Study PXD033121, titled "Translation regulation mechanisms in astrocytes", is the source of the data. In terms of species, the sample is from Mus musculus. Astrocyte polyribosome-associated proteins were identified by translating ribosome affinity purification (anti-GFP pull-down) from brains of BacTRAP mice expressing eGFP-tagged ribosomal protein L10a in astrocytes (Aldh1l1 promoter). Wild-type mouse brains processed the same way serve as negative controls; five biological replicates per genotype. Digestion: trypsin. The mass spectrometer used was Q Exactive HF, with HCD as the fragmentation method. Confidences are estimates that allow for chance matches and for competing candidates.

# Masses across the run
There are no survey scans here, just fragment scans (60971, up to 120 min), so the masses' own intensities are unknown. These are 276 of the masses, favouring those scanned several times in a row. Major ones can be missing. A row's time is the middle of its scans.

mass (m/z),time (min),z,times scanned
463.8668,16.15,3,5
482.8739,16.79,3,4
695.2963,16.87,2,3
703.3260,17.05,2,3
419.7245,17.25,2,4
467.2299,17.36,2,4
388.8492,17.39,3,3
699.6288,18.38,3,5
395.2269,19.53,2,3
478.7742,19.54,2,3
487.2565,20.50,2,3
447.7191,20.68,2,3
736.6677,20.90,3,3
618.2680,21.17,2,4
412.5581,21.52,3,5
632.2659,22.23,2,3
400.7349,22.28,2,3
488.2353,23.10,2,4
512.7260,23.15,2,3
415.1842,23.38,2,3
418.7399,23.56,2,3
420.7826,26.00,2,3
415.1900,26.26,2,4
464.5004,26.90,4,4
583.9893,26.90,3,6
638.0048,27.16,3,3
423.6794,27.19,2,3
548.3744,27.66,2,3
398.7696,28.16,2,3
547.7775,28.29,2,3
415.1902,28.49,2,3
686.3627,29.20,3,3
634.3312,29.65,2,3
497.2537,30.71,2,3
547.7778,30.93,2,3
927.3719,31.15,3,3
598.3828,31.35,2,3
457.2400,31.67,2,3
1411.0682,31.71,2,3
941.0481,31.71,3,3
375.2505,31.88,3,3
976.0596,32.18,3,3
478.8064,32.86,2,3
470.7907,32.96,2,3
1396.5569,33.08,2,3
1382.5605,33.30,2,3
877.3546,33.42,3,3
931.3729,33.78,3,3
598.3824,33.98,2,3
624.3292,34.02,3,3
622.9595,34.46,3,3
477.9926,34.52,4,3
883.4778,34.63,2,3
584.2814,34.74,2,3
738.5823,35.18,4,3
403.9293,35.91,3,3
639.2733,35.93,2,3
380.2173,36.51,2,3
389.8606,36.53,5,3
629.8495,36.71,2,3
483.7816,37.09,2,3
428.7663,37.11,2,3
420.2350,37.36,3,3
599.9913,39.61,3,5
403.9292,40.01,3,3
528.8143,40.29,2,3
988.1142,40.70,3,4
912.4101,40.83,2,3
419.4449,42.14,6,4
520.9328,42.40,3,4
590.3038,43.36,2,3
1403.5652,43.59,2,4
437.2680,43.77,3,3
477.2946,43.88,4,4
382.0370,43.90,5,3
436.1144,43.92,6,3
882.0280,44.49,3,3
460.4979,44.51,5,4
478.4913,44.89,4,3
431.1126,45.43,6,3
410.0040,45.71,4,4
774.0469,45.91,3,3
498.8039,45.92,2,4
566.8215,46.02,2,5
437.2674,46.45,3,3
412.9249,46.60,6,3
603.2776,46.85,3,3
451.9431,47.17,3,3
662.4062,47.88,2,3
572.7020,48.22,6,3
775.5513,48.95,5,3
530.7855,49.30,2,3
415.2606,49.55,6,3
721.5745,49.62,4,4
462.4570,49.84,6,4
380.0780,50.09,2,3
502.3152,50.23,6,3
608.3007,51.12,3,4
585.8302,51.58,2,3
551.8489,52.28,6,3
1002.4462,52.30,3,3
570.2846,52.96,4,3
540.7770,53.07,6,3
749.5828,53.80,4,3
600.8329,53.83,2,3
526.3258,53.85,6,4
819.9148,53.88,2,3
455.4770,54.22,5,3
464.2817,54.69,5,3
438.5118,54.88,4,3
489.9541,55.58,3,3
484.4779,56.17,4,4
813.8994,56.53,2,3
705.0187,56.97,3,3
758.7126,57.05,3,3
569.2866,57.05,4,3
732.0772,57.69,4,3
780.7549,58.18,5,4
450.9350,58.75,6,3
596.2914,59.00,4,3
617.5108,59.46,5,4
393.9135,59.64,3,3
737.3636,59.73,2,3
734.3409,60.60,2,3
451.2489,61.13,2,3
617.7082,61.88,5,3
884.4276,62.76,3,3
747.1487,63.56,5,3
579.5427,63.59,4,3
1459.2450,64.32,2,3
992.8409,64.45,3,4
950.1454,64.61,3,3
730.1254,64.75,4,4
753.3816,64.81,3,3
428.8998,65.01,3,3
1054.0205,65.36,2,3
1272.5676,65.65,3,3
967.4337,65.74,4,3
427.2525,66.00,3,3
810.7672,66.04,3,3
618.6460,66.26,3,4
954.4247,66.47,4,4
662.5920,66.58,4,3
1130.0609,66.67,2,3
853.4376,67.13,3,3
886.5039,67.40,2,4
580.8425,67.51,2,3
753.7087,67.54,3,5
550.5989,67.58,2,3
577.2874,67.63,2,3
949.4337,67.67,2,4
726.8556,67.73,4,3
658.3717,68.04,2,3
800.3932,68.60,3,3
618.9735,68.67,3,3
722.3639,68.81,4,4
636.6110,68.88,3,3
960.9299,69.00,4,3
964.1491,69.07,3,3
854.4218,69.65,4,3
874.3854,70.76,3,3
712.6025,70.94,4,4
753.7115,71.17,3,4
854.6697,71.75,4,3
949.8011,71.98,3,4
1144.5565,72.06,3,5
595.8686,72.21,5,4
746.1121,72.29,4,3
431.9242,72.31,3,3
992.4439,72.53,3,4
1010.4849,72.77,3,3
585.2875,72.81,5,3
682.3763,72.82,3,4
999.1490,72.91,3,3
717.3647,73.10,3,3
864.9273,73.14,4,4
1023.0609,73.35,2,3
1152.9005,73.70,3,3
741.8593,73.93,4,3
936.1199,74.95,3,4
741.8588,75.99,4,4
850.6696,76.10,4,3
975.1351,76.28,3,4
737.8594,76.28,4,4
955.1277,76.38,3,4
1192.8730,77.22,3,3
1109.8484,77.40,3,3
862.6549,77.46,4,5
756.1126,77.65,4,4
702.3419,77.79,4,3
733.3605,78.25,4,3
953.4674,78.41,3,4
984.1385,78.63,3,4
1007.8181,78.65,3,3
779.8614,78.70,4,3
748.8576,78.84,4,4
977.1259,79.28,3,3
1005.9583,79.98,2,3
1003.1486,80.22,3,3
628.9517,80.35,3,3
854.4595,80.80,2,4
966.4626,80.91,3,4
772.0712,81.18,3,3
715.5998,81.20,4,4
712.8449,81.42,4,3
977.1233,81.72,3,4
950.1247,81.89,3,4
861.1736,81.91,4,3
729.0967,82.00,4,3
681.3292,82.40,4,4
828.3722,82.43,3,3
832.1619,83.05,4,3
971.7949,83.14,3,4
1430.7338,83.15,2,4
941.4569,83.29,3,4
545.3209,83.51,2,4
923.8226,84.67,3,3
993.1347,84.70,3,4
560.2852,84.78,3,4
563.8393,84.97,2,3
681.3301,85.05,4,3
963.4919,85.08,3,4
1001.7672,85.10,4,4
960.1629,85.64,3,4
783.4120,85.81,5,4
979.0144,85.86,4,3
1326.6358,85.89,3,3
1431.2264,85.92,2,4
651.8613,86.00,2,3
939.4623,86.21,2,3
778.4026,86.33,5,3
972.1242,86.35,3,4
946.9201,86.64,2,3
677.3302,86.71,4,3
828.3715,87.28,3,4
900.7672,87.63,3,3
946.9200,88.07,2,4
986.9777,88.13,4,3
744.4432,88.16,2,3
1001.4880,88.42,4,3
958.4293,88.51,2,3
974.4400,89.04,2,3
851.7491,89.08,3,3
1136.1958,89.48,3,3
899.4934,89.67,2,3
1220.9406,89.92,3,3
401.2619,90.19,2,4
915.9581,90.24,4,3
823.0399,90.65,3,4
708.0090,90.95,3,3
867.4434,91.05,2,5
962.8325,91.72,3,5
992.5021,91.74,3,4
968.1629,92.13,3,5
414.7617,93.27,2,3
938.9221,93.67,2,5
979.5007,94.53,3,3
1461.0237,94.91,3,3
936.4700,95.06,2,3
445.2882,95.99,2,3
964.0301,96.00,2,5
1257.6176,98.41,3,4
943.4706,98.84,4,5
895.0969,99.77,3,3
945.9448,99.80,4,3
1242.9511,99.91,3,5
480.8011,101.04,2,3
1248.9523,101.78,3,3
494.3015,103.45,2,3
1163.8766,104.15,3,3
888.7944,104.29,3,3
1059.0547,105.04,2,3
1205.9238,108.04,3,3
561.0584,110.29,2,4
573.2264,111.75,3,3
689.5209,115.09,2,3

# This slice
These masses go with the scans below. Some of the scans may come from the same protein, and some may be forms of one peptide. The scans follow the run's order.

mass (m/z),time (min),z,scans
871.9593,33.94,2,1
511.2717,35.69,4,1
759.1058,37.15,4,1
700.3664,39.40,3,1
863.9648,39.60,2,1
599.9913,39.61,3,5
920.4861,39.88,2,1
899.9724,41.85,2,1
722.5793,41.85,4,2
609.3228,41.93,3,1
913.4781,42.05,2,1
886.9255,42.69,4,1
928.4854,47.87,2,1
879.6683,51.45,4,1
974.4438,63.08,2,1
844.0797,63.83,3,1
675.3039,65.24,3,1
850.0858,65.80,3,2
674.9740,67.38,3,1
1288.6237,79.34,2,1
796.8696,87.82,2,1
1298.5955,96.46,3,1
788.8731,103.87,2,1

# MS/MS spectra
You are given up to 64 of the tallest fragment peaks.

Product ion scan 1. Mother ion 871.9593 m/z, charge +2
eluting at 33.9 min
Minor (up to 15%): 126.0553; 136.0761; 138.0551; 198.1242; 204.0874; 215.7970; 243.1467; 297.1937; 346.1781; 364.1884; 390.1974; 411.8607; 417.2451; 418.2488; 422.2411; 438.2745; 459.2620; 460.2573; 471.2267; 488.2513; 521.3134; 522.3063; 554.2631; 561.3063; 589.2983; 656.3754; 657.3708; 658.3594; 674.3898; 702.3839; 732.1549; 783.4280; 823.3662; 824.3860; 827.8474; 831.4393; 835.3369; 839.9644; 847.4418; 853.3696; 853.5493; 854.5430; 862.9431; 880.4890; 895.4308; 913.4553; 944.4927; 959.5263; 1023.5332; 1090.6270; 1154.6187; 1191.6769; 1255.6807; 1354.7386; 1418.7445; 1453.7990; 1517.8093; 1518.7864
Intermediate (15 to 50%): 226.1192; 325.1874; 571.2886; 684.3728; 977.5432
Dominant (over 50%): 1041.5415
Peaks accounted for: y7+ 847.44 | y8+ 944.49 | y9+ 1041.54 | y10+ 1154.62 | y11+ 1255.68 | y12+ 1418.74 | y13+ 1517.81 | b2+ 226.12 | b3+ 325.19 | b4+ 488.25 | b5+ 589.30 | b6+ 702.38 | y8-CH4SO+ 880.49 | y9-CH4SO+ 977.54 | y9-H2O+ 1023.53 | y10-CH4SO+ 1090.63 | y11-CH4SO+ 1191.68 | y12-CH4SO+ 1354.74 | b4-NH3+ 471.23 | b5-H2O+ 571.29 | b6-H2O+ 684.37 | a2+ 198.12 | a3+ 297.19 | a4+ 460.26 | a5+ 561.31 | a6+ 674.39 | parent-CH4SO++ 839.96 | int VYT-H2O 346.18 | int VYT 364.19 | Imm-Y 136.08
Match: PQVYTIPPPKEQM[Oxidation]AK
Est. probability: 95%
Other candidates: none found

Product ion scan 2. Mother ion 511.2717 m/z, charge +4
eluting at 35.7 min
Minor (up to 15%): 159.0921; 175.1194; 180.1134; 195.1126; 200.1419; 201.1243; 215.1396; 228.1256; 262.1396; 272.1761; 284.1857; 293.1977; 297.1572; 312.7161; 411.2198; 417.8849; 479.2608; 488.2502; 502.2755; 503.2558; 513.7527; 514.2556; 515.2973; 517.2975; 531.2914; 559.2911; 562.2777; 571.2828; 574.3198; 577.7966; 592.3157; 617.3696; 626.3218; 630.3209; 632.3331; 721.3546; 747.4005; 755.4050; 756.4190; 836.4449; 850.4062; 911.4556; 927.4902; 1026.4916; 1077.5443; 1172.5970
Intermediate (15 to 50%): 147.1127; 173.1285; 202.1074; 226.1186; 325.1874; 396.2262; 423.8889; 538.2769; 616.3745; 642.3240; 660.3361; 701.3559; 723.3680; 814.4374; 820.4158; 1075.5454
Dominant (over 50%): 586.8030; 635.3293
Peaks accounted for: y1+ 147.11 | y2+ 262.14 | y5+ 592.32 | y6+ 721.35 | y7+ 850.41 | y9+ 1075.55 | y9++ 538.28 | y10+ 1172.60 | y10++ 586.80 | y11++ 635.33 | y11+++ 423.89 | b3+ 297.16 | b4+ 396.23 | b5+ 559.29 | b6+ 660.34 | y10-H2O++ 577.80 | y11-H2O++ 626.32 | b6-H2O+ 642.32 | b7-H2O+ 755.41 | a5+ 531.29 | int PP 195.11 | int TI 215.14 | int PQ 226.12 | int PQV 325.19 | int PQVY 488.25
Match: APQVYTIPPPKEQ[Deamidated]MAKDK
Est. probability: 98%
Other candidates: none found

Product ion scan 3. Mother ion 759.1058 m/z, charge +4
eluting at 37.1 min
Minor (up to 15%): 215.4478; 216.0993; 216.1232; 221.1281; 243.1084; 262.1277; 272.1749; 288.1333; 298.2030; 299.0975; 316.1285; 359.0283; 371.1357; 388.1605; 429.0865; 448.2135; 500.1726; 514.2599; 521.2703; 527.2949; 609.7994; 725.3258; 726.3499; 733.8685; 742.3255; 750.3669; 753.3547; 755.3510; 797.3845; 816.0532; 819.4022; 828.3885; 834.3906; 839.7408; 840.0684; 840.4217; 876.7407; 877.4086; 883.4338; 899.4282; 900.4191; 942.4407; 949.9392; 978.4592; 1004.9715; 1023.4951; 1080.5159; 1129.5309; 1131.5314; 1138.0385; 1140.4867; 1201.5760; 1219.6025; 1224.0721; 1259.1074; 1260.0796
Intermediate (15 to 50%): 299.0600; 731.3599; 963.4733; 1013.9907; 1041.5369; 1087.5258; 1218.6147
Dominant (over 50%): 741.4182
Peaks accounted for: no ion series assigned
Match: no reliable match

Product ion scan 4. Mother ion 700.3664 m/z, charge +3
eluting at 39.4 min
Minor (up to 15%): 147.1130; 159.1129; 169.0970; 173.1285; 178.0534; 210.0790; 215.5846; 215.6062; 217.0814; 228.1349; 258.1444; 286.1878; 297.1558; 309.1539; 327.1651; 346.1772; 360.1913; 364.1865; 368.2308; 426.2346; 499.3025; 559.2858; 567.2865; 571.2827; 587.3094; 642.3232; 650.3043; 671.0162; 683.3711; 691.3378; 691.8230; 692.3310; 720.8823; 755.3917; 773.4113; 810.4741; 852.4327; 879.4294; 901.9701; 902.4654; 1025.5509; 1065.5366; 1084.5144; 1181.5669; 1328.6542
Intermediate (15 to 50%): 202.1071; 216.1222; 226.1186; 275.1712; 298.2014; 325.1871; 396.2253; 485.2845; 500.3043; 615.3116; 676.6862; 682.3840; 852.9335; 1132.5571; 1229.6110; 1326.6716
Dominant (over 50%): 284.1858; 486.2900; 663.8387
Peaks accounted for: y1+ 147.11 | y9+ 1132.56 | y10+ 1229.61 | y10++ 615.31 | y11+ 1326.67 | y11++ 663.84 | y14++ 852.43 | y15++ 901.97 | y17+++ 676.69 | b2+ 169.10 | b3+ 297.16 | b4+ 396.23 | b5+ 559.29 | b7+ 773.41 | b6-H2O+ 642.32 | a4+ 368.23 | int PQV 325.19 | int VYT-H2O 346.18 | int VYT 364.19 | y14++ 13C 852.93 | y15++ 13C 902.47
Match: APQVYTIPPPK[Carboxymethyl]EQMAKDK
Est. probability: 20%
Other candidates: APQVYTIPPPKEQMAK[Carboxymethyl]DK, 15%
Localization is not certain.

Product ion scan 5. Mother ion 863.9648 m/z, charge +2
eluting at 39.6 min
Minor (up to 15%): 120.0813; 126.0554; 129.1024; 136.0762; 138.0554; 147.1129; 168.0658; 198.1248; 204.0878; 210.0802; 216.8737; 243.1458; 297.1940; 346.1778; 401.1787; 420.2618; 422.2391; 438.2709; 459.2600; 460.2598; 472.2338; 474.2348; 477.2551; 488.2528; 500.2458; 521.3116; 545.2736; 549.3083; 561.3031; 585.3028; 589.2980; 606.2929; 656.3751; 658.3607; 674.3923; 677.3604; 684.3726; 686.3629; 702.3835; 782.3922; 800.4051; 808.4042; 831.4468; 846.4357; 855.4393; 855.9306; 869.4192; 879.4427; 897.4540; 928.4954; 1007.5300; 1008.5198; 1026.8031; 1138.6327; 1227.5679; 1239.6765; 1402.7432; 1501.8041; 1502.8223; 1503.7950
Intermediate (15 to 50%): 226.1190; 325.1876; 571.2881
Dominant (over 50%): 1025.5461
Relative to scan 1, this peptide measures about 15.99 Da lighter. The peaks in common include scan 1's b2+, b3+, b4+, b5+ and b6+. Shifted by that mass: that scan's y7+ to 831.45, y8+ to 928.50, y9+ to 1025.55, y10+ to 1138.63, y11+ to 1239.68.
Peaks accounted for: y1+ 147.11 | y4+ 477.26 | y5+ 606.29 | y7+ 831.45 | y8+ 928.50 | y9+ 1025.55 | y10+ 1138.63 | y11+ 1239.68 | y12+ 1402.74 | y13+ 1501.80 | b2+ 226.12 | b3+ 325.19 | b4+ 488.25 | b5+ 589.30 | b6+ 702.38 | y1-H2O+ 129.10 | y9-H2O+ 1007.53 | y9-NH3+ 1008.52 | y10-NH3++ 561.30 | b5-H2O+ 571.29 | b6-H2O+ 684.37 | b14-NH3++ 782.39 | a2+ 198.12 | a3+ 297.19 | a4+ 460.26 | a6+ 674.39 | int PPPK 420.26 | int PPPKE 549.31 | int PPPKEQ 677.36 | Imm-Y 136.08
Match: PQVYTIPPPKEQMAK
Est. probability: 99%
Other candidates: none found

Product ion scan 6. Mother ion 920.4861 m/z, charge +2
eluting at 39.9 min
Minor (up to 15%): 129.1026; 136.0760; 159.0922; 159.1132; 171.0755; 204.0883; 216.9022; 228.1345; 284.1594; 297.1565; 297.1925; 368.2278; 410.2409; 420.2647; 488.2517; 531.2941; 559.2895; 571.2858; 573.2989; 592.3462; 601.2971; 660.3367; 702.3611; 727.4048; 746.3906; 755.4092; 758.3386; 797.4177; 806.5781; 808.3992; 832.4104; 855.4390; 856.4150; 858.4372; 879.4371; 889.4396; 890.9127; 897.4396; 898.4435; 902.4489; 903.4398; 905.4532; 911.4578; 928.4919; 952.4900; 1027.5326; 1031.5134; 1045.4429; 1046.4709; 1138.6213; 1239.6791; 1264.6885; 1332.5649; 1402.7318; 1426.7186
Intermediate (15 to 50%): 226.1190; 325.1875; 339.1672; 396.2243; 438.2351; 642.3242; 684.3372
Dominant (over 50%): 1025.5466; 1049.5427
Peaks accounted for: y8+ 928.49 | y9+ 1025.55 | y10+ 1138.62 | y11+ 1239.68 | y12+ 1402.73 | b3+ 339.17 | b4+ 438.24 | b5+ 601.30 | b13++ 746.39 | y1-H2O+ 129.10 | y8-NH3+ 911.46 | y15-NH3++ 855.44 | b6-H2O+ 684.34 | b7-H2O+ 797.42 | a4+ 410.24 | a5+ 573.30 | int PQV 325.19 | int PQVY 488.25 | Imm-Y 136.08
Match: [Acetyl]-APQVYTIPPPKEQMAK
Est. probability: 35%
Other candidates: none found

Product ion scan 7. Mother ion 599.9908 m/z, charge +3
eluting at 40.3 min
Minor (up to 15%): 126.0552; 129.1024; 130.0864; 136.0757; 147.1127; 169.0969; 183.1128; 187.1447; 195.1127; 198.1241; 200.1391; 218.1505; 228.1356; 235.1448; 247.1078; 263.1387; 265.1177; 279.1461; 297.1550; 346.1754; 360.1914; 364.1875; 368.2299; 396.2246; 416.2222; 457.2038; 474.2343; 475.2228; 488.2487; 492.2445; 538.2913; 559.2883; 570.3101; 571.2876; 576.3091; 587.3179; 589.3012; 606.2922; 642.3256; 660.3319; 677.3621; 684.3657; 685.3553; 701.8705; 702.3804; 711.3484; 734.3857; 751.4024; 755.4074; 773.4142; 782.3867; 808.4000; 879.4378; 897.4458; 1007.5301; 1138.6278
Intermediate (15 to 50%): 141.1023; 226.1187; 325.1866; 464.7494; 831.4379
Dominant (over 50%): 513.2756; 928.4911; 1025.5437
Relative to scan 5, the neutral mass is about 71.04 Da heavier. The peaks in common include scan 5's y1+, y5+, y7+, y8+, y9+ and y10+. Moved by the same mass: scan 5's b2+ to 297.16 (b3+ here), b3+ to 396.22 (b4+ here), b4+ to 559.29 (b5+ here), b5+ to 660.33 (b6+ here), b6+ to 773.41 (b7+ here).
Peaks accounted for: y1+ 147.11 | y2+ 218.15 | y5+ 606.29 | y6+ 734.39 | y7+ 831.44 | y7++ 416.22 | y8+ 928.49 | y8++ 464.75 | y9+ 1025.54 | y9++ 513.28 | y10+ 1138.63 | y12++ 701.87 | y13++ 751.40 | y15+++ 576.31 | b2+ 169.10 | b3+ 297.16 | b4+ 396.22 | b5+ 559.29 | b6+ 660.33 | b7+ 773.41 | y1-H2O+ 129.10 | y1-NH3+ 130.09 | y2-H2O+ 200.14 | y9-H2O+ 1007.53 | b3-H2O+ 279.15 | b6-H2O+ 642.33 | b7-H2O+ 755.41 | a2+ 141.10 | a4+ 368.23 | int PP 195.11 | int PQ-CO 198.12 | int PQ 226.12 | int QV 228.14 | int VY-CO 235.14 | int YT-H2O 247.11 | int VY 263.14 | int YT 265.12 | int PQV 325.19 | int VYT-H2O 346.18 | int VYT 364.19 | int PQVY 488.25 | int QVYT 492.24 | int PQVYT 589.30 | int PPPKEQ 677.36 | int PQVYTI 702.38 | int PPKEQM 711.35 | Imm-Y 136.08
Match: APQVYTIPPPKEQMAK
Est. probability: 99%
Other candidates: none found

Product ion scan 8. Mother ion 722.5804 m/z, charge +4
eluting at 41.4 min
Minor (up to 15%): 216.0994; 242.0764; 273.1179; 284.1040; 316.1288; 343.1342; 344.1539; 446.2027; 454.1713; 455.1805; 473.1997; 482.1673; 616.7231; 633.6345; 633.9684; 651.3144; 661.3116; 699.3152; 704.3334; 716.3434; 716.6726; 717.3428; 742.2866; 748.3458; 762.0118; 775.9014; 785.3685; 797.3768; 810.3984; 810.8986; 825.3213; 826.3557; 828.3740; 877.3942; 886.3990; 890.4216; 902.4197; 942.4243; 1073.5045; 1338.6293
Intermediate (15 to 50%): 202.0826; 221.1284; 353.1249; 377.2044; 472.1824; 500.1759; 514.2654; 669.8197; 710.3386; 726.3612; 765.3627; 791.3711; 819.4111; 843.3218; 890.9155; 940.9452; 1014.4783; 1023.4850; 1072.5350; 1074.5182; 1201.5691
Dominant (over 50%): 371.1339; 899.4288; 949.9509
Peaks accounted for: y3+ 377.20 | y4+ 514.27 | y5+ 651.31 | y6+ 765.36 | y7+ 902.42 | y9+ 1072.54 | y10+ 1201.57 | y11+ 1338.63 | y11++ 669.82 | y12++ 726.36 | y13++ 775.90 | y14++ 819.41 | y15++ 899.43 | y16++ 949.95 | y16+++ 633.63 | y17++ 1023.49 | y18+++ 710.34 | y19+++ 748.35 | b2+ 202.08 | y11-NH3++ 661.31 | y14-H2O++ 810.40 | y14-NH3++ 810.90 | y15-H2O++ 890.42 | y15-NH3++ 890.92 | y16-H2O++ 940.95 | y17-H2O++ 1014.48 | b3-NH3+ 371.13 | b4-NH3+ 500.18 | b7-NH3+ 742.29 | b8-NH3+ 825.32 | int WE 316.13 | int NT[Dehydrated]FT 446.20 | y16+++ 13C 633.97
Match: SNWEAGNT[Dehydrated]FTC[Carbamidomethyl]SVLHEGLHNHHTEK
Est. probability: 35%
Other candidates: SNWE[Dehydrated]AGNTFTC[Carbamidomethyl]SVLHEGLHNHHTEK, 25%; SNWEAGNTFT[Dehydrated]C[Carbamidomethyl]SVLHEGLHNHHTEK, 15%
Localization is not certain.

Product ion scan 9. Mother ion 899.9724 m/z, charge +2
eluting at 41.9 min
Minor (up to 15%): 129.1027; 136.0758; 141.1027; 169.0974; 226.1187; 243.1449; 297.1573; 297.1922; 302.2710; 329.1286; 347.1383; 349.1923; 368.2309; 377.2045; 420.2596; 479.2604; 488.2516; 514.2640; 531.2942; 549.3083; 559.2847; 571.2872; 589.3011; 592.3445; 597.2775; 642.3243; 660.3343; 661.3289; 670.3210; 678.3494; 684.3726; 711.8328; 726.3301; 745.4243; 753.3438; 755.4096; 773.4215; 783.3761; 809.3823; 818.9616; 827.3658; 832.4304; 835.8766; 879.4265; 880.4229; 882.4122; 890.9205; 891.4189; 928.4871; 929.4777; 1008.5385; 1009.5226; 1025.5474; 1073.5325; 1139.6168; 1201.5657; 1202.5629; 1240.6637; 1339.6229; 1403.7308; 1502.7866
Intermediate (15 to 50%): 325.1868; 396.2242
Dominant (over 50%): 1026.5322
Compared with scan 7, this peptide measures about 0.98 Da heavier. Recurring here: that scan's b2+, b3+, b4+, b5+, b6+ and b7+. Moved by the same mass: that scan's y7+ to 832.43, y8+ to 929.48, y9+ to 1026.53, y10+ to 1139.62.
Peaks accounted for: y3+ 349.19 | y7+ 832.43 | y8+ 929.48 | y9+ 1026.53 | y10+ 1139.62 | y11+ 1240.66 | y12+ 1403.73 | y13+ 1502.79 | b2+ 169.10 | b3+ 297.16 | b4+ 396.22 | b5+ 559.28 | b6+ 660.33 | b7+ 773.42 | y1-H2O+ 129.10 | b6-H2O+ 642.32 | b7-H2O+ 755.41 | a2+ 141.10 | a4+ 368.23 | a5+ 531.29 | a7+ 745.42 | int PQ 226.12 | int PQV 325.19 | int PPPK 420.26 | int PQVY 488.25 | int PPPKE 549.31 | int PQVYT 589.30 | int PPPKEQ[Deamidated] 678.35 | Imm-Y 136.08
Match: APQVYTIPPPKEQ[Deamidated]MAK
Est. probability: 90%
Other candidates: none found

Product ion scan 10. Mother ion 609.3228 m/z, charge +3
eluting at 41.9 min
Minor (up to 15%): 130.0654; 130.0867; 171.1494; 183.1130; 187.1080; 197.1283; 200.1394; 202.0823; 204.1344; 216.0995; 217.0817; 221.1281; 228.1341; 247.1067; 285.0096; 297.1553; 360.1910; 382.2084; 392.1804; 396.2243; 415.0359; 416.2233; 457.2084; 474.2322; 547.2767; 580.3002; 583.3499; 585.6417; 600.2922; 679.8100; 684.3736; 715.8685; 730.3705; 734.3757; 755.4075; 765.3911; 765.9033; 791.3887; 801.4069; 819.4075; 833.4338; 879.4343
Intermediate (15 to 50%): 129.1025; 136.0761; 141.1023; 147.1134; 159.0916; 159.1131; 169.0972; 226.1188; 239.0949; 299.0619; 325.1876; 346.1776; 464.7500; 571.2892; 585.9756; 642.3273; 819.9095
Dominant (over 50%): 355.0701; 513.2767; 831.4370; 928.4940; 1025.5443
Relative to scan 7, this peptide measures about 28.00 Da heavier. Shared peaks include scan 7's b4+, y1+, y7+, y7++, y8+, y8++, y9+ and y9++. Shifted by that mass, divided by the ion's charge: that scan's b7+ to 801.41, y12++ to 715.87, y15+++ to 585.64.
Peaks accounted for: y1+ 147.11 | y7+ 831.44 | y7++ 416.22 | y8+ 928.49 | y8++ 464.75 | y9+ 1025.54 | y9++ 513.28 | y12++ 715.87 | y15+++ 585.64 | b2+ 169.10 | b3+ 297.16 | b4+ 396.22 | b7+ 801.41 | y1-H2O+ 129.10 | y1-NH3+ 130.09 | y2-H2O+ 200.14 | a2+ 141.10 | int PQ 226.12 | int QV 228.13 | int PQV 325.19 | int VYT[Formyl] 392.18 | Imm-Y 136.08 | y15+++ 13C 585.98
Match: APQVYT[Formyl]IPPPKEQMAK
Est. probability: 75%
Other candidates: none found

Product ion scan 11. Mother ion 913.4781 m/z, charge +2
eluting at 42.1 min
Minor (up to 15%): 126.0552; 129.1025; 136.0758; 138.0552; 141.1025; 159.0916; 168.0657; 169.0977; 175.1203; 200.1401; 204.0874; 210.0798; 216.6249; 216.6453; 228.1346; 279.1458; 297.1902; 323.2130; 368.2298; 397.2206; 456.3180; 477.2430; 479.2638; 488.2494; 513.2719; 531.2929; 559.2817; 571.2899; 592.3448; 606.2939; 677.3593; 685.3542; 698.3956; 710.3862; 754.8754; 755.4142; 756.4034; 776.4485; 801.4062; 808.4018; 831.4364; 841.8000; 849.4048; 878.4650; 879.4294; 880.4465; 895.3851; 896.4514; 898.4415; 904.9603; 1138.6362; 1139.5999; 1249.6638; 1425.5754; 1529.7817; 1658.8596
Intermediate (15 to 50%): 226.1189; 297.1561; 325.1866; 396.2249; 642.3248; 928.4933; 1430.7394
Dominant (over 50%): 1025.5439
Relative to scan 7, the neutral mass is about 27.99 Da heavier. Recurring here: that scan's b4+, b5+, y5+, y7+, y8+, y9+, y9++ and y10+. Moved by the same mass: scan 7's b7+ to 801.41.
Peaks accounted for: y4+ 477.24 | y5+ 606.29 | y7+ 831.44 | y8+ 928.49 | y9+ 1025.54 | y9++ 513.27 | y10+ 1138.64 | y12+ 1430.74 | y13+ 1529.78 | b2+ 169.10 | b3+ 297.16 | b4+ 396.22 | b5+ 559.28 | b7+ 801.41 | y1-H2O+ 129.10 | y2-H2O+ 200.14 | y11-H2O+ 1249.66 | y13-H2O++ 756.40 | b3-H2O+ 279.15 | b8-H2O+ 880.45 | a2+ 141.10 | a4+ 368.23 | a5+ 531.29 | parent-NH3++ 904.96 | int PQ 226.12 | int QV 228.13 | int PQV 325.19 | int PQVY 488.25 | int PPPKEQ 677.36 | Imm-Y 136.08
Match: APQVYT[Formyl]IPPPKEQMAK
Est. probability: 85%
Other candidates: none found

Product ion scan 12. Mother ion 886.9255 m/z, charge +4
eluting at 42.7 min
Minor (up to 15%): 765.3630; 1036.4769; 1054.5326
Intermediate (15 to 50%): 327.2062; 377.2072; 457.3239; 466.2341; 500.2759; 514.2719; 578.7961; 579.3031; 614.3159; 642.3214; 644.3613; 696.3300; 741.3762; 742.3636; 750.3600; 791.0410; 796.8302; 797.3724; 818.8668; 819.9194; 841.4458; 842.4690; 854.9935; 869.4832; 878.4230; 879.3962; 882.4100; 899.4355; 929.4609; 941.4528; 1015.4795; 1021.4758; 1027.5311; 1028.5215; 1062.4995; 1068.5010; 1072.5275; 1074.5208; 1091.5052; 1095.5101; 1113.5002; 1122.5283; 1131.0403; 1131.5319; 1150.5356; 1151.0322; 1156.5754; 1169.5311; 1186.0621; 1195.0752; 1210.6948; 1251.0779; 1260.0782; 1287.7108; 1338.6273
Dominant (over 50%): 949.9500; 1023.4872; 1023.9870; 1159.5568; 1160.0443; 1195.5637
Peaks accounted for: y3+ 377.21 | y4+ 514.27 | y6+ 765.36 | y9+ 1072.53 | y11+ 1338.63 | y15++ 899.44 | y16++ 949.95 | y17++ 1023.49 | y19++ 1131.04 | y20++ 1159.56 | y21++ 1195.08 | b3+ 327.21 | b7+ 841.45 | b8+ 1027.53 | b9+ 1156.58 | b9++ 578.80 | b10++ 614.32 | b13++ 750.36 | y9-H2O+ 1054.53 | y16-NH3++ 941.45 | y19-NH3++ 1122.53 | y20-H2O++ 1150.54 | y20-NH3++ 1151.03 | y21-H2O++ 1186.06 | y22-NH3++ 1251.08 | b13-H2O++ 741.38 | b19-NH3++ 1095.51 | parent-H2O++++ 882.41 | b9++ 13C 579.30 | y17++ 13C 1023.99
Match: LNVQK[Carbamidomethyl]SNWEAGNTFTC[Carbamidomethyl]SVLHEGLHNHHTEK
Est. probability: 35%
Other candidates: none found

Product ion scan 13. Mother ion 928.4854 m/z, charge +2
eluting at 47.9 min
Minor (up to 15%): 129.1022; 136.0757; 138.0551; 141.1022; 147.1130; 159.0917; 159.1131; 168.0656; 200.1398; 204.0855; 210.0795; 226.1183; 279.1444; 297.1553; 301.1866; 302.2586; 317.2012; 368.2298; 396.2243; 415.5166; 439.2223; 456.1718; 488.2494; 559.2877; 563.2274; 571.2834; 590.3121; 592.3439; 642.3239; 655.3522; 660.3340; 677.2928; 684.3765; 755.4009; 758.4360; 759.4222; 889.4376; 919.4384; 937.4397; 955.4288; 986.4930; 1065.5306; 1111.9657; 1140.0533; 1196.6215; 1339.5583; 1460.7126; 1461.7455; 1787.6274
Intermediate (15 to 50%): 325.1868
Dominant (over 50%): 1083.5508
Against scan 7, the neutral mass is about 58.01 Da heavier. The peaks in common include that scan's b3+, b4+, b5+, b6+ and y1+. Moved by the same mass: scan 7's y7+ to 889.44, y8+ to 986.49, y9+ to 1083.55, y10+ to 1196.62.
Peaks accounted for: y1+ 147.11 | y7+ 889.44 | y8+ 986.49 | y9+ 1083.55 | y10+ 1196.62 | b3+ 297.16 | b4+ 396.22 | b5+ 559.29 | b6+ 660.33 | y1-H2O+ 129.10 | y2-H2O+ 200.14 | y3-CH4SO+ 301.19 | y9-H2O+ 1065.53 | y10-NH3++ 590.31 | b3-H2O+ 279.14 | b6-H2O+ 642.32 | b7-H2O+ 755.40 | a2+ 141.10 | a4+ 368.23 | int PQ 226.12 | int PQV 325.19 | int PQVY 488.25 | Imm-Y 136.08
Match: APQVYTIPPPK[Acetyl]EQM[Oxidation]AK
Est. probability: 85%
Other candidates: none found

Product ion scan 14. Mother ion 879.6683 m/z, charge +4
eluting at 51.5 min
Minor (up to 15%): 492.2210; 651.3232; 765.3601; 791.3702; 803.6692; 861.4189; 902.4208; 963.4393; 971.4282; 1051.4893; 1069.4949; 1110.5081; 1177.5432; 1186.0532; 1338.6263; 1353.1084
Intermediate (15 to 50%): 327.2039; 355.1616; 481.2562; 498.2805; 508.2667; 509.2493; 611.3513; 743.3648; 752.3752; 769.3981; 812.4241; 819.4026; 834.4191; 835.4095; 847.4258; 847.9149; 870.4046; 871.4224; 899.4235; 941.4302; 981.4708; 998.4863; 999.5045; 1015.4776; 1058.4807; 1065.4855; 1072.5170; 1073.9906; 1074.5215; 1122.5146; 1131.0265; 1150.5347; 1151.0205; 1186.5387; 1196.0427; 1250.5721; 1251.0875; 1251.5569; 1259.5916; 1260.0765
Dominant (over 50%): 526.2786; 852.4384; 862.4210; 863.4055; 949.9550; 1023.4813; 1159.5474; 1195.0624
Peaks accounted for: y5+ 651.32 | y6+ 765.36 | y7+ 902.42 | y8++ 508.27 | y9+ 1072.52 | y11+ 1338.63 | y14++ 819.40 | y15++ 899.42 | y16++ 949.96 | y17++ 1023.48 | y18++ 1073.99 | y19++ 1131.03 | y20++ 1159.55 | y21++ 1195.06 | y22++ 1259.59 | b3+ 327.20 | b5+ 611.35 | b7+ 812.42 | b8+ 998.49 | b22++ 1251.09 | y16-NH3++ 941.43 | y18-NH3++ 1065.49 | y19-NH3++ 1122.51 | y20-H2O++ 1150.53 | y20-NH3++ 1151.02 | y21-H2O++ 1186.05 | y21-NH3++ 1186.54 | y22-H2O++ 1250.57 | b8-NH3+ 981.47 | b9-NH3+ 1110.51
Match: LNVQK[Formyl]SNWEAGNTFTC[Carbamidomethyl]SVLHEGLHNHHTEK
Est. probability: 80%
Other candidates: LNVQKS[Formyl]NWEAGNTFTC[Carbamidomethyl]SVLHEGLHNHHTEK, 5%
Localization is not certain.

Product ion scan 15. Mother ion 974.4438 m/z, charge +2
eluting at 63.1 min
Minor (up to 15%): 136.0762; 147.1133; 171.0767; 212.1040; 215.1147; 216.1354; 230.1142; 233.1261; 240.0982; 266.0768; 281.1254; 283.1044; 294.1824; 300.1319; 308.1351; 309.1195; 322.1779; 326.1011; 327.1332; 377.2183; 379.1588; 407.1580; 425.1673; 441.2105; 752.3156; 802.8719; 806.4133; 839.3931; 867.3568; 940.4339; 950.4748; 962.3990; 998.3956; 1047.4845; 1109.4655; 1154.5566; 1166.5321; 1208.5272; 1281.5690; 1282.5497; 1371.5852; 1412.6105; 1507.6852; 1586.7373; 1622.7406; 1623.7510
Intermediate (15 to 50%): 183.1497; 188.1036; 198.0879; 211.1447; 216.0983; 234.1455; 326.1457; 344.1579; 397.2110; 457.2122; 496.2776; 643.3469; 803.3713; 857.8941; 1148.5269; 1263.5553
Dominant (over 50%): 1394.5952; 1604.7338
Peaks accounted for: no ion series assigned
Match: no peptide assigned

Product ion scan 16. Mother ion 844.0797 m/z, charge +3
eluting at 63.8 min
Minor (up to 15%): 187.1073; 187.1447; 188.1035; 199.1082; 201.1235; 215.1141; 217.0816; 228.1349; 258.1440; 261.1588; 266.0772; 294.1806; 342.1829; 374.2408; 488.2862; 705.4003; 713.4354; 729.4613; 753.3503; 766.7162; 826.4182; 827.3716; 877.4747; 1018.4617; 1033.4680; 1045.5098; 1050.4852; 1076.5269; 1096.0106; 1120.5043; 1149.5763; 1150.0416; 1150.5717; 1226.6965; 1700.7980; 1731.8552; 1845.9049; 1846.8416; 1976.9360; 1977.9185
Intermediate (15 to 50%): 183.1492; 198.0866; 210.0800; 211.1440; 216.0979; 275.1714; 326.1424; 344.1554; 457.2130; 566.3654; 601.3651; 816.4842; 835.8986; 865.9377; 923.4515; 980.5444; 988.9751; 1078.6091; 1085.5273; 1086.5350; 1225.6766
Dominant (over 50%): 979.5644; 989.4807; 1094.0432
Peaks accounted for: y2+ 275.17 | y3+ 374.24 | y4+ 488.29 | y5+ 601.37 | y6+ 729.46 | y7+ 816.48 | y8+ 979.56 | y9+ 1078.61 | y10+ 1225.68 | y15++ 865.94 | y16+ 1845.90 | y16++ 923.45 | y17+ 1976.94 | y17++ 988.98 | y18++ 1045.51 | y19++ 1094.04 | b2+ 216.10 | b3+ 344.16 | y2-NH3+ 258.14 | y19-NH3++ 1085.53 | b2-H2O+ 198.09 | b3-H2O+ 326.14 | a2+ 188.10 | int PI-CO 183.15 | int PI 211.14 | int DT 217.08 | int LN 228.13 | int PIM 342.18 | int PIMD 457.21 | y17++ 13C 989.48
Match: NTQPIMDTD[Dehydrated]GSYFVYSKLNVQK
Est. probability: 35%
Other candidates: NTQPIMDT[Dehydrated]DGSYFVYSKLNVQK, 30%; NTQPIMDTDGS[Dehydrated]YFVYSKLNVQK, 15%
Localization is not certain.

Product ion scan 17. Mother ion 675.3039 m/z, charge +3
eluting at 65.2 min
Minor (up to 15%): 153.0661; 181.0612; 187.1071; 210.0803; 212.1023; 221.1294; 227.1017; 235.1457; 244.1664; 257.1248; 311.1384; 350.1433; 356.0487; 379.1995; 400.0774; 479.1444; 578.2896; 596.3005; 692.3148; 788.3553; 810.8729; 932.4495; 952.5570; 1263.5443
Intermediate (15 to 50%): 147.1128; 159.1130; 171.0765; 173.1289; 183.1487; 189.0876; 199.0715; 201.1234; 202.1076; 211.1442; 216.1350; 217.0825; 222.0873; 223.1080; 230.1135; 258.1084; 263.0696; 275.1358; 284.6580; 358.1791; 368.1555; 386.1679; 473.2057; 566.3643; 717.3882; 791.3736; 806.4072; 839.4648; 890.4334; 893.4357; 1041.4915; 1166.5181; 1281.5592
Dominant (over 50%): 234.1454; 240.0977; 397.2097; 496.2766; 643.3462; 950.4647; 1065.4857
Peaks accounted for: y1+ 147.11 | y2+ 234.15 | y3+ 397.21 | y4+ 496.28 | y5+ 643.35 | y6+ 806.41 | y7+ 893.44 | y8+ 950.46 | y9+ 1065.49 | y10+ 1166.52 | y11+ 1281.56 | b2+ 258.11 | b3+ 386.17 | b5+ 596.30 | y2-H2O+ 216.14 | y3-H2O+ 379.20 | y8-H2O+ 932.45 | y11-H2O+ 1263.54 | y14-H2O++ 810.87 | b2-H2O+ 240.10 | b3-H2O+ 368.16 | b5-H2O+ 578.29 | a2+ 230.11 | a3+ 358.18 | int PI-CO 183.15 | int DT-CO 189.09 | int DT-H2O 199.07 | int PI 211.14 | int DT 217.08 | int M[Oxidation]D 263.07 | int YF 311.14 | int PIM[Oxidation]D 473.21 | int M[Oxidation]DTD 479.14
Match: [Acetyl]-NTQPIM[Oxidation]DTDGSYFVYSK
Est. probability: 90%
Other candidates: none found

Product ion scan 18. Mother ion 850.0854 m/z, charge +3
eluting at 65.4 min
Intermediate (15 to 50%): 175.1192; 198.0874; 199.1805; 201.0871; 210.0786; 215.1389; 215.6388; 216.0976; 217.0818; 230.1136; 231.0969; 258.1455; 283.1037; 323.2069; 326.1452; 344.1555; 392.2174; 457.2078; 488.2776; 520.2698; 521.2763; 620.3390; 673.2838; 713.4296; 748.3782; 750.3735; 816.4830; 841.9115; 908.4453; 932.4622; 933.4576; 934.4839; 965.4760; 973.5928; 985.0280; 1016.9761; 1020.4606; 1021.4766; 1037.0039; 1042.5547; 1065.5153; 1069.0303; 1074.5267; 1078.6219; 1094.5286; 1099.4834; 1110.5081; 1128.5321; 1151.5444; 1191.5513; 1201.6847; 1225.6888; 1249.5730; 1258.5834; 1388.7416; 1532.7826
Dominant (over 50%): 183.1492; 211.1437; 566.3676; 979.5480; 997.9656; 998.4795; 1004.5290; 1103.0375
Peaks accounted for: y4+ 488.28 | y7+ 816.48 | y8+ 979.55 | y9+ 1078.62 | y10+ 1225.69 | y11+ 1388.74 | y13+ 1532.78 | y16++ 932.46 | y17++ 997.97 | y19++ 1103.04 | b2+ 216.10 | b3+ 344.16 | y2-NH3+ 258.15 | y19-NH3++ 1094.53 | b2-H2O+ 198.09 | b3-H2O+ 326.15 | b20-H2O++ 1128.53 | int PIMD 457.21 | int PIMDTD 673.28
Match: NTQPIMDTDGSYFVYSKLNVQK
Est. probability: 99%
Other candidates: none found

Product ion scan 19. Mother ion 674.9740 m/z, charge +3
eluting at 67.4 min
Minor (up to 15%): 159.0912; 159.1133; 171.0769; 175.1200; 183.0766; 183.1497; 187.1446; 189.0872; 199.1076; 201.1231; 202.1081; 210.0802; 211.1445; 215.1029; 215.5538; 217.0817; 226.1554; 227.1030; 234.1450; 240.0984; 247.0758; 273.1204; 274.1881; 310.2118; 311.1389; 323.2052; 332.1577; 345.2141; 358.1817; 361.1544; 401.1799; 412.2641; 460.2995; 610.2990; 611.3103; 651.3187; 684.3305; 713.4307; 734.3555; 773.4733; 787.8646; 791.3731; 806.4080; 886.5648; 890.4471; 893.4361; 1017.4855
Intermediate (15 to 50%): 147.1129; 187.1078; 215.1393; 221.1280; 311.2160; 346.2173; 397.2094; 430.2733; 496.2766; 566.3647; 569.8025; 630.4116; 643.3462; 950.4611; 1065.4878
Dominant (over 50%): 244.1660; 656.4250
Compared with scan 17, this peptide measures about 0.99 Da lighter. Shared peaks include scan 17's y2+, y3+, y4+, y5+, y6+, y7+, y8+ and y9+.
Peaks accounted for: y1+ 147.11 | y2+ 234.15 | y3+ 397.21 | y3++ 199.11 | y4+ 496.28 | y5+ 643.35 | y6+ 806.41 | y7+ 893.44 | y8+ 950.46 | y9+ 1065.49 | b2+ 273.12 | b3+ 401.18 | b5+ 611.31
Match: [Carbamidomethyl]-NTQPIMDTDGSYFVYSK
Est. probability: 70%
Other candidates: none found

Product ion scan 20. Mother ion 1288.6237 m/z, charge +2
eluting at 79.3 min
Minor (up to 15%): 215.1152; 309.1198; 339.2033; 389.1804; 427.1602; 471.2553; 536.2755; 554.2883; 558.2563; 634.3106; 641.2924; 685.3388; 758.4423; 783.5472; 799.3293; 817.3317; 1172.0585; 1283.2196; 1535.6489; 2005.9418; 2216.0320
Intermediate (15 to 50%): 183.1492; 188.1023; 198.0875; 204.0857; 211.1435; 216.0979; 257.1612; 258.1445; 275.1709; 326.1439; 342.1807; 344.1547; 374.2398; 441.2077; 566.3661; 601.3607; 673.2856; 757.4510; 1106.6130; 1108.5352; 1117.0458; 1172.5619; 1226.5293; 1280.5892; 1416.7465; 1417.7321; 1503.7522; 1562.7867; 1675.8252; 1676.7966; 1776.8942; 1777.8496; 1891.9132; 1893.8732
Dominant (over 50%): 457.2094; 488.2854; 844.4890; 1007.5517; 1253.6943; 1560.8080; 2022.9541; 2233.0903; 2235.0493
Against scan 18, the neutral mass is about 28.00 Da heavier. Recurring here: scan 18's b2+, b3+ and y4+. Moved by the same mass: that scan's y7+ to 844.49, y8+ to 1007.55, y9+ to 1106.61, y10+ to 1253.69, y11+ to 1416.75.
Peaks accounted for: y2+ 275.17 | y3+ 374.24 | y4+ 488.29 | y5+ 601.36 | y6+ 757.45 | y7+ 844.49 | y8+ 1007.55 | y9+ 1106.61 | y10+ 1253.69 | y11+ 1416.75 | y13+ 1560.81 | y14+ 1675.83 | y15+ 1776.89 | y16+ 1891.91 | y17+ 2022.95 | y19+ 2233.09 | y19++ 1117.05 | b2+ 216.10 | b3+ 344.15 | b4+ 441.21 | b5+ 554.29 | b6+ 685.34 | y2-H2O+ 257.16 | y2-NH3+ 258.14 | y4-NH3+ 471.26 | y17-NH3+ 2005.94 | y19-NH3+ 2216.03 | y19-NH3++ 1108.54 | y20-H2O++ 1172.06 | y20-NH3++ 1172.56 | b2-H2O+ 198.09 | b3-H2O+ 326.14 | b5-H2O+ 536.28 | a2+ 188.10 | int PI-CO 183.15 | int PI 211.14 | int QPI 339.20 | int PIMD 457.21 | int PIMDT 558.26 | int PIMDTD 673.29
Match: NTQPIMDTDGSYFVYSK[Formyl]LNVQK
Est. probability: 85%
Other candidates: none found

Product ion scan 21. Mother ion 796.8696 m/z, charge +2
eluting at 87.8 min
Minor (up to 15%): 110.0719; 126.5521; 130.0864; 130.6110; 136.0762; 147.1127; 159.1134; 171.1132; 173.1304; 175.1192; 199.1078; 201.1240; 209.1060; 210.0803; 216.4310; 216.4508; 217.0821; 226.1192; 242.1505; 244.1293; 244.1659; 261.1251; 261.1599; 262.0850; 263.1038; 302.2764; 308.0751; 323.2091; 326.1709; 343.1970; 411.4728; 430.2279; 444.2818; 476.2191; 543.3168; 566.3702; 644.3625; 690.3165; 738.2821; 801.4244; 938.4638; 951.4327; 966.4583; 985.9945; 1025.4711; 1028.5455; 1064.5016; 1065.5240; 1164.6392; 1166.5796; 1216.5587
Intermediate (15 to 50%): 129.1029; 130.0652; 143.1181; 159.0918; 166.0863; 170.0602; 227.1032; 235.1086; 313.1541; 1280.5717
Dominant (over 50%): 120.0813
Peaks accounted for: y1+ 166.09 | y2+ 313.15 | b2+ 244.13 | b3+ 343.20 | b4+ 430.23 | b5+ 543.32 | b6+ 644.36 | b8+ 951.43 | b8++ 476.22 | b9+ 1064.50 | b11+ 1280.57 | b2-H2O+ 226.12 | b2-NH3+ 227.10 | b3-NH3+ 326.17 | Imm-F 120.08
Match: DKVSLTC[Carbamidomethyl]M[Oxidation]ITDFF
Est. probability: 99%
Other candidates: none found

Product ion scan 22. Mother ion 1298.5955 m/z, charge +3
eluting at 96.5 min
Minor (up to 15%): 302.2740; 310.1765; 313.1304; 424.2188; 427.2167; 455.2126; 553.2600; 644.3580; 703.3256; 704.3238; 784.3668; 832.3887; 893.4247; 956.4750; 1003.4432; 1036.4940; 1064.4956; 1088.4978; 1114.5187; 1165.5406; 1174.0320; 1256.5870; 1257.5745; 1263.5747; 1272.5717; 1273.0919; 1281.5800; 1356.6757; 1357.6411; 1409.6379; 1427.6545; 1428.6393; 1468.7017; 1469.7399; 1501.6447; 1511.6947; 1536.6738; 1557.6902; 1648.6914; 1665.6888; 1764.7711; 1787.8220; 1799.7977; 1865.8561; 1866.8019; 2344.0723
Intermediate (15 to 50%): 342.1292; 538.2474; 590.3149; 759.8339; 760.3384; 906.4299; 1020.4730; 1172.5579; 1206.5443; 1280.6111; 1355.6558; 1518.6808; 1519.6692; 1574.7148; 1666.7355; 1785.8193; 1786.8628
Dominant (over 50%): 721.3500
Peaks accounted for: y2+ 310.18 | y3+ 424.22 | y4+ 553.26 | y6+ 721.35 | y8+ 906.43 | y9+ 1020.47 | y10+ 1206.54 | y12+ 1536.67 | y14+ 1764.77 | y15+ 1865.86 | b6+ 644.36 | b9+ 1064.50 | b10+ 1165.54 | b12+ 1427.65 | b13+ 1574.71 | y6-NH3+ 704.32 | y7-NH3+ 832.39 | y9-NH3+ 1003.44 | y12-H2O+ 1518.68 | y12-NH3+ 1519.67 | y12-H2O++ 759.83 | y12-NH3++ 760.34 | y13-NH3+ 1648.69 | b11-NH3+ 1263.57 | b12-H2O+ 1409.64 | b13-NH3+ 1557.69 | b23-H2O++ 1428.64 | int PED 342.13 | int PEDI 455.21
Match: DKVSLTC[Carbamidomethyl]M[Oxidation]ITDFFPEDITVEW[Oxidation]QWNGQPAENYK
Est. probability: 70%
Other candidates: none found

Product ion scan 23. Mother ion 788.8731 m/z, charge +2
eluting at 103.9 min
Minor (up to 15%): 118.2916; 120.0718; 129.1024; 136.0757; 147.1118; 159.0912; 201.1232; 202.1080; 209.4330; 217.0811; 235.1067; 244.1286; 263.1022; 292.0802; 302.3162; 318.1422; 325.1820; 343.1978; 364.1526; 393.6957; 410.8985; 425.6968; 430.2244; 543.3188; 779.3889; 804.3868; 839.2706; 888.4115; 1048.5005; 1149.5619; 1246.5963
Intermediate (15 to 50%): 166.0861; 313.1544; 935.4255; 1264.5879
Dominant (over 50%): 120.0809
Against scan 21, this peptide measures about 15.99 Da lighter. Shared peaks include scan 21's b2+, b3+, b4+, b5+, y1+ and y2+. Shifted by that mass: that scan's b8+ to 935.43, b9+ to 1048.50, b11+ to 1264.59.
Peaks accounted for: y1+ 166.09 | y2+ 313.15 | b2+ 244.13 | b3+ 343.20 | b4+ 430.22 | b5+ 543.32 | b7+ 804.39 | b8+ 935.43 | b9+ 1048.50 | b10+ 1149.56 | b11+ 1264.59 | b3-H2O+ 325.18 | b7-H2O++ 393.70 | b11-H2O+ 1246.60 | int SL 201.12 | int TD 217.08 | int DF-CO 235.11 | int DF 263.10 | int C[Carbamidomethyl]M 292.08 | Imm-F 120.08
Match: DKVSLTC[Carbamidomethyl]MITDFF
Est. probability: 99%
Other candidates: none found

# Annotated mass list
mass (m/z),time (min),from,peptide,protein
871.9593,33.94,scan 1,PQVYTIPPPKEQM[Oxidation]AK,Ighg1
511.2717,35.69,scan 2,APQVYTIPPPKEQ[Deamidated]MAKDK,Ighg1
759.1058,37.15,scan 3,unlabelled,-
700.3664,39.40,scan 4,APQVYTIPPPK[Carboxymethyl]EQMAKDK (only a guess),"Ighg1, if the peptide is right"
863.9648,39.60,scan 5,PQVYTIPPPKEQMAK,Ighg1
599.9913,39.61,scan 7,APQVYTIPPPKEQMAK,Ighg1
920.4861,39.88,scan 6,[Acetyl]-APQVYTIPPPKEQMAK (only a guess),"Ighg1, if the peptide is right"
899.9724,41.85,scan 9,APQVYTIPPPKEQ[Deamidated]MAK,Ighg1
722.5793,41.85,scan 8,SNWEAGNT[Dehydrated]FTC[Carbamidomethyl]SVLHEGLHNHHTEK (only a guess),"Ighg1, if the peptide is right"
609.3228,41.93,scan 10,APQVYT[Formyl]IPPPKEQMAK (uncertain),"Ighg1, if the peptide is right"
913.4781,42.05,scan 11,APQVYT[Formyl]IPPPKEQMAK,Ighg1
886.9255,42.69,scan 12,LNVQK[Carbamidomethyl]SNWEAGNTFTC[Carbamidomethyl]SVLHEGLHNHHTEK (only a guess),"Ighg1, if the peptide is right"
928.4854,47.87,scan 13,APQVYTIPPPK[Acetyl]EQM[Oxidation]AK,Ighg1
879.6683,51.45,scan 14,LNVQK[Formyl]SNWEAGNTFTC[Carbamidomethyl]SVLHEGLHNHHTEK (site uncertain),Ighg1
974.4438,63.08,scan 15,unlabelled,-
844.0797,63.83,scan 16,NTQPIMDTD[Dehydrated]GSYFVYSKLNVQK (site uncertain),Ighg1 (or a close relative)
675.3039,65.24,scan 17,[Acetyl]-NTQPIM[Oxidation]DTDGSYFVYSK,Ighg1 (or a close relative)
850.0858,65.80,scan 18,NTQPIMDTDGSYFVYSKLNVQK,Ighg1 (or a close relative)
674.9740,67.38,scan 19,[Carbamidomethyl]-NTQPIMDTDGSYFVYSK (uncertain),"Ighg1 (or a close relative), if the peptide is right"
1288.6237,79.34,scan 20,NTQPIMDTDGSYFVYSK[Formyl]LNVQK,Ighg1 (or a close relative)
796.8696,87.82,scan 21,DKVSLTC[Carbamidomethyl]M[Oxidation]ITDFF,Ighg1
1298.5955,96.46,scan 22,DKVSLTC[Carbamidomethyl]M[Oxidation]ITDFFPEDITVEW[Oxidation]QWNGQPAENYK (uncertain),"Ighg1, if the peptide is right"
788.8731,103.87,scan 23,DKVSLTC[Carbamidomethyl]MITDFF,Ighg1

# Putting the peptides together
- Scans 1, 2, 5, 7, 9, 11, 13, 14, 16, 17, 18, 20, 21 and 23: 7 peptides of Ig gamma-1 chain C region secreted form (Ighg1, P01868). These scans cover residues 222-250 and 270-316 of its 324 residues. 2 of the peptides could also come from a close relative. Scans 4, 6, 8, 10, 12, 19 and 22 may belong here too.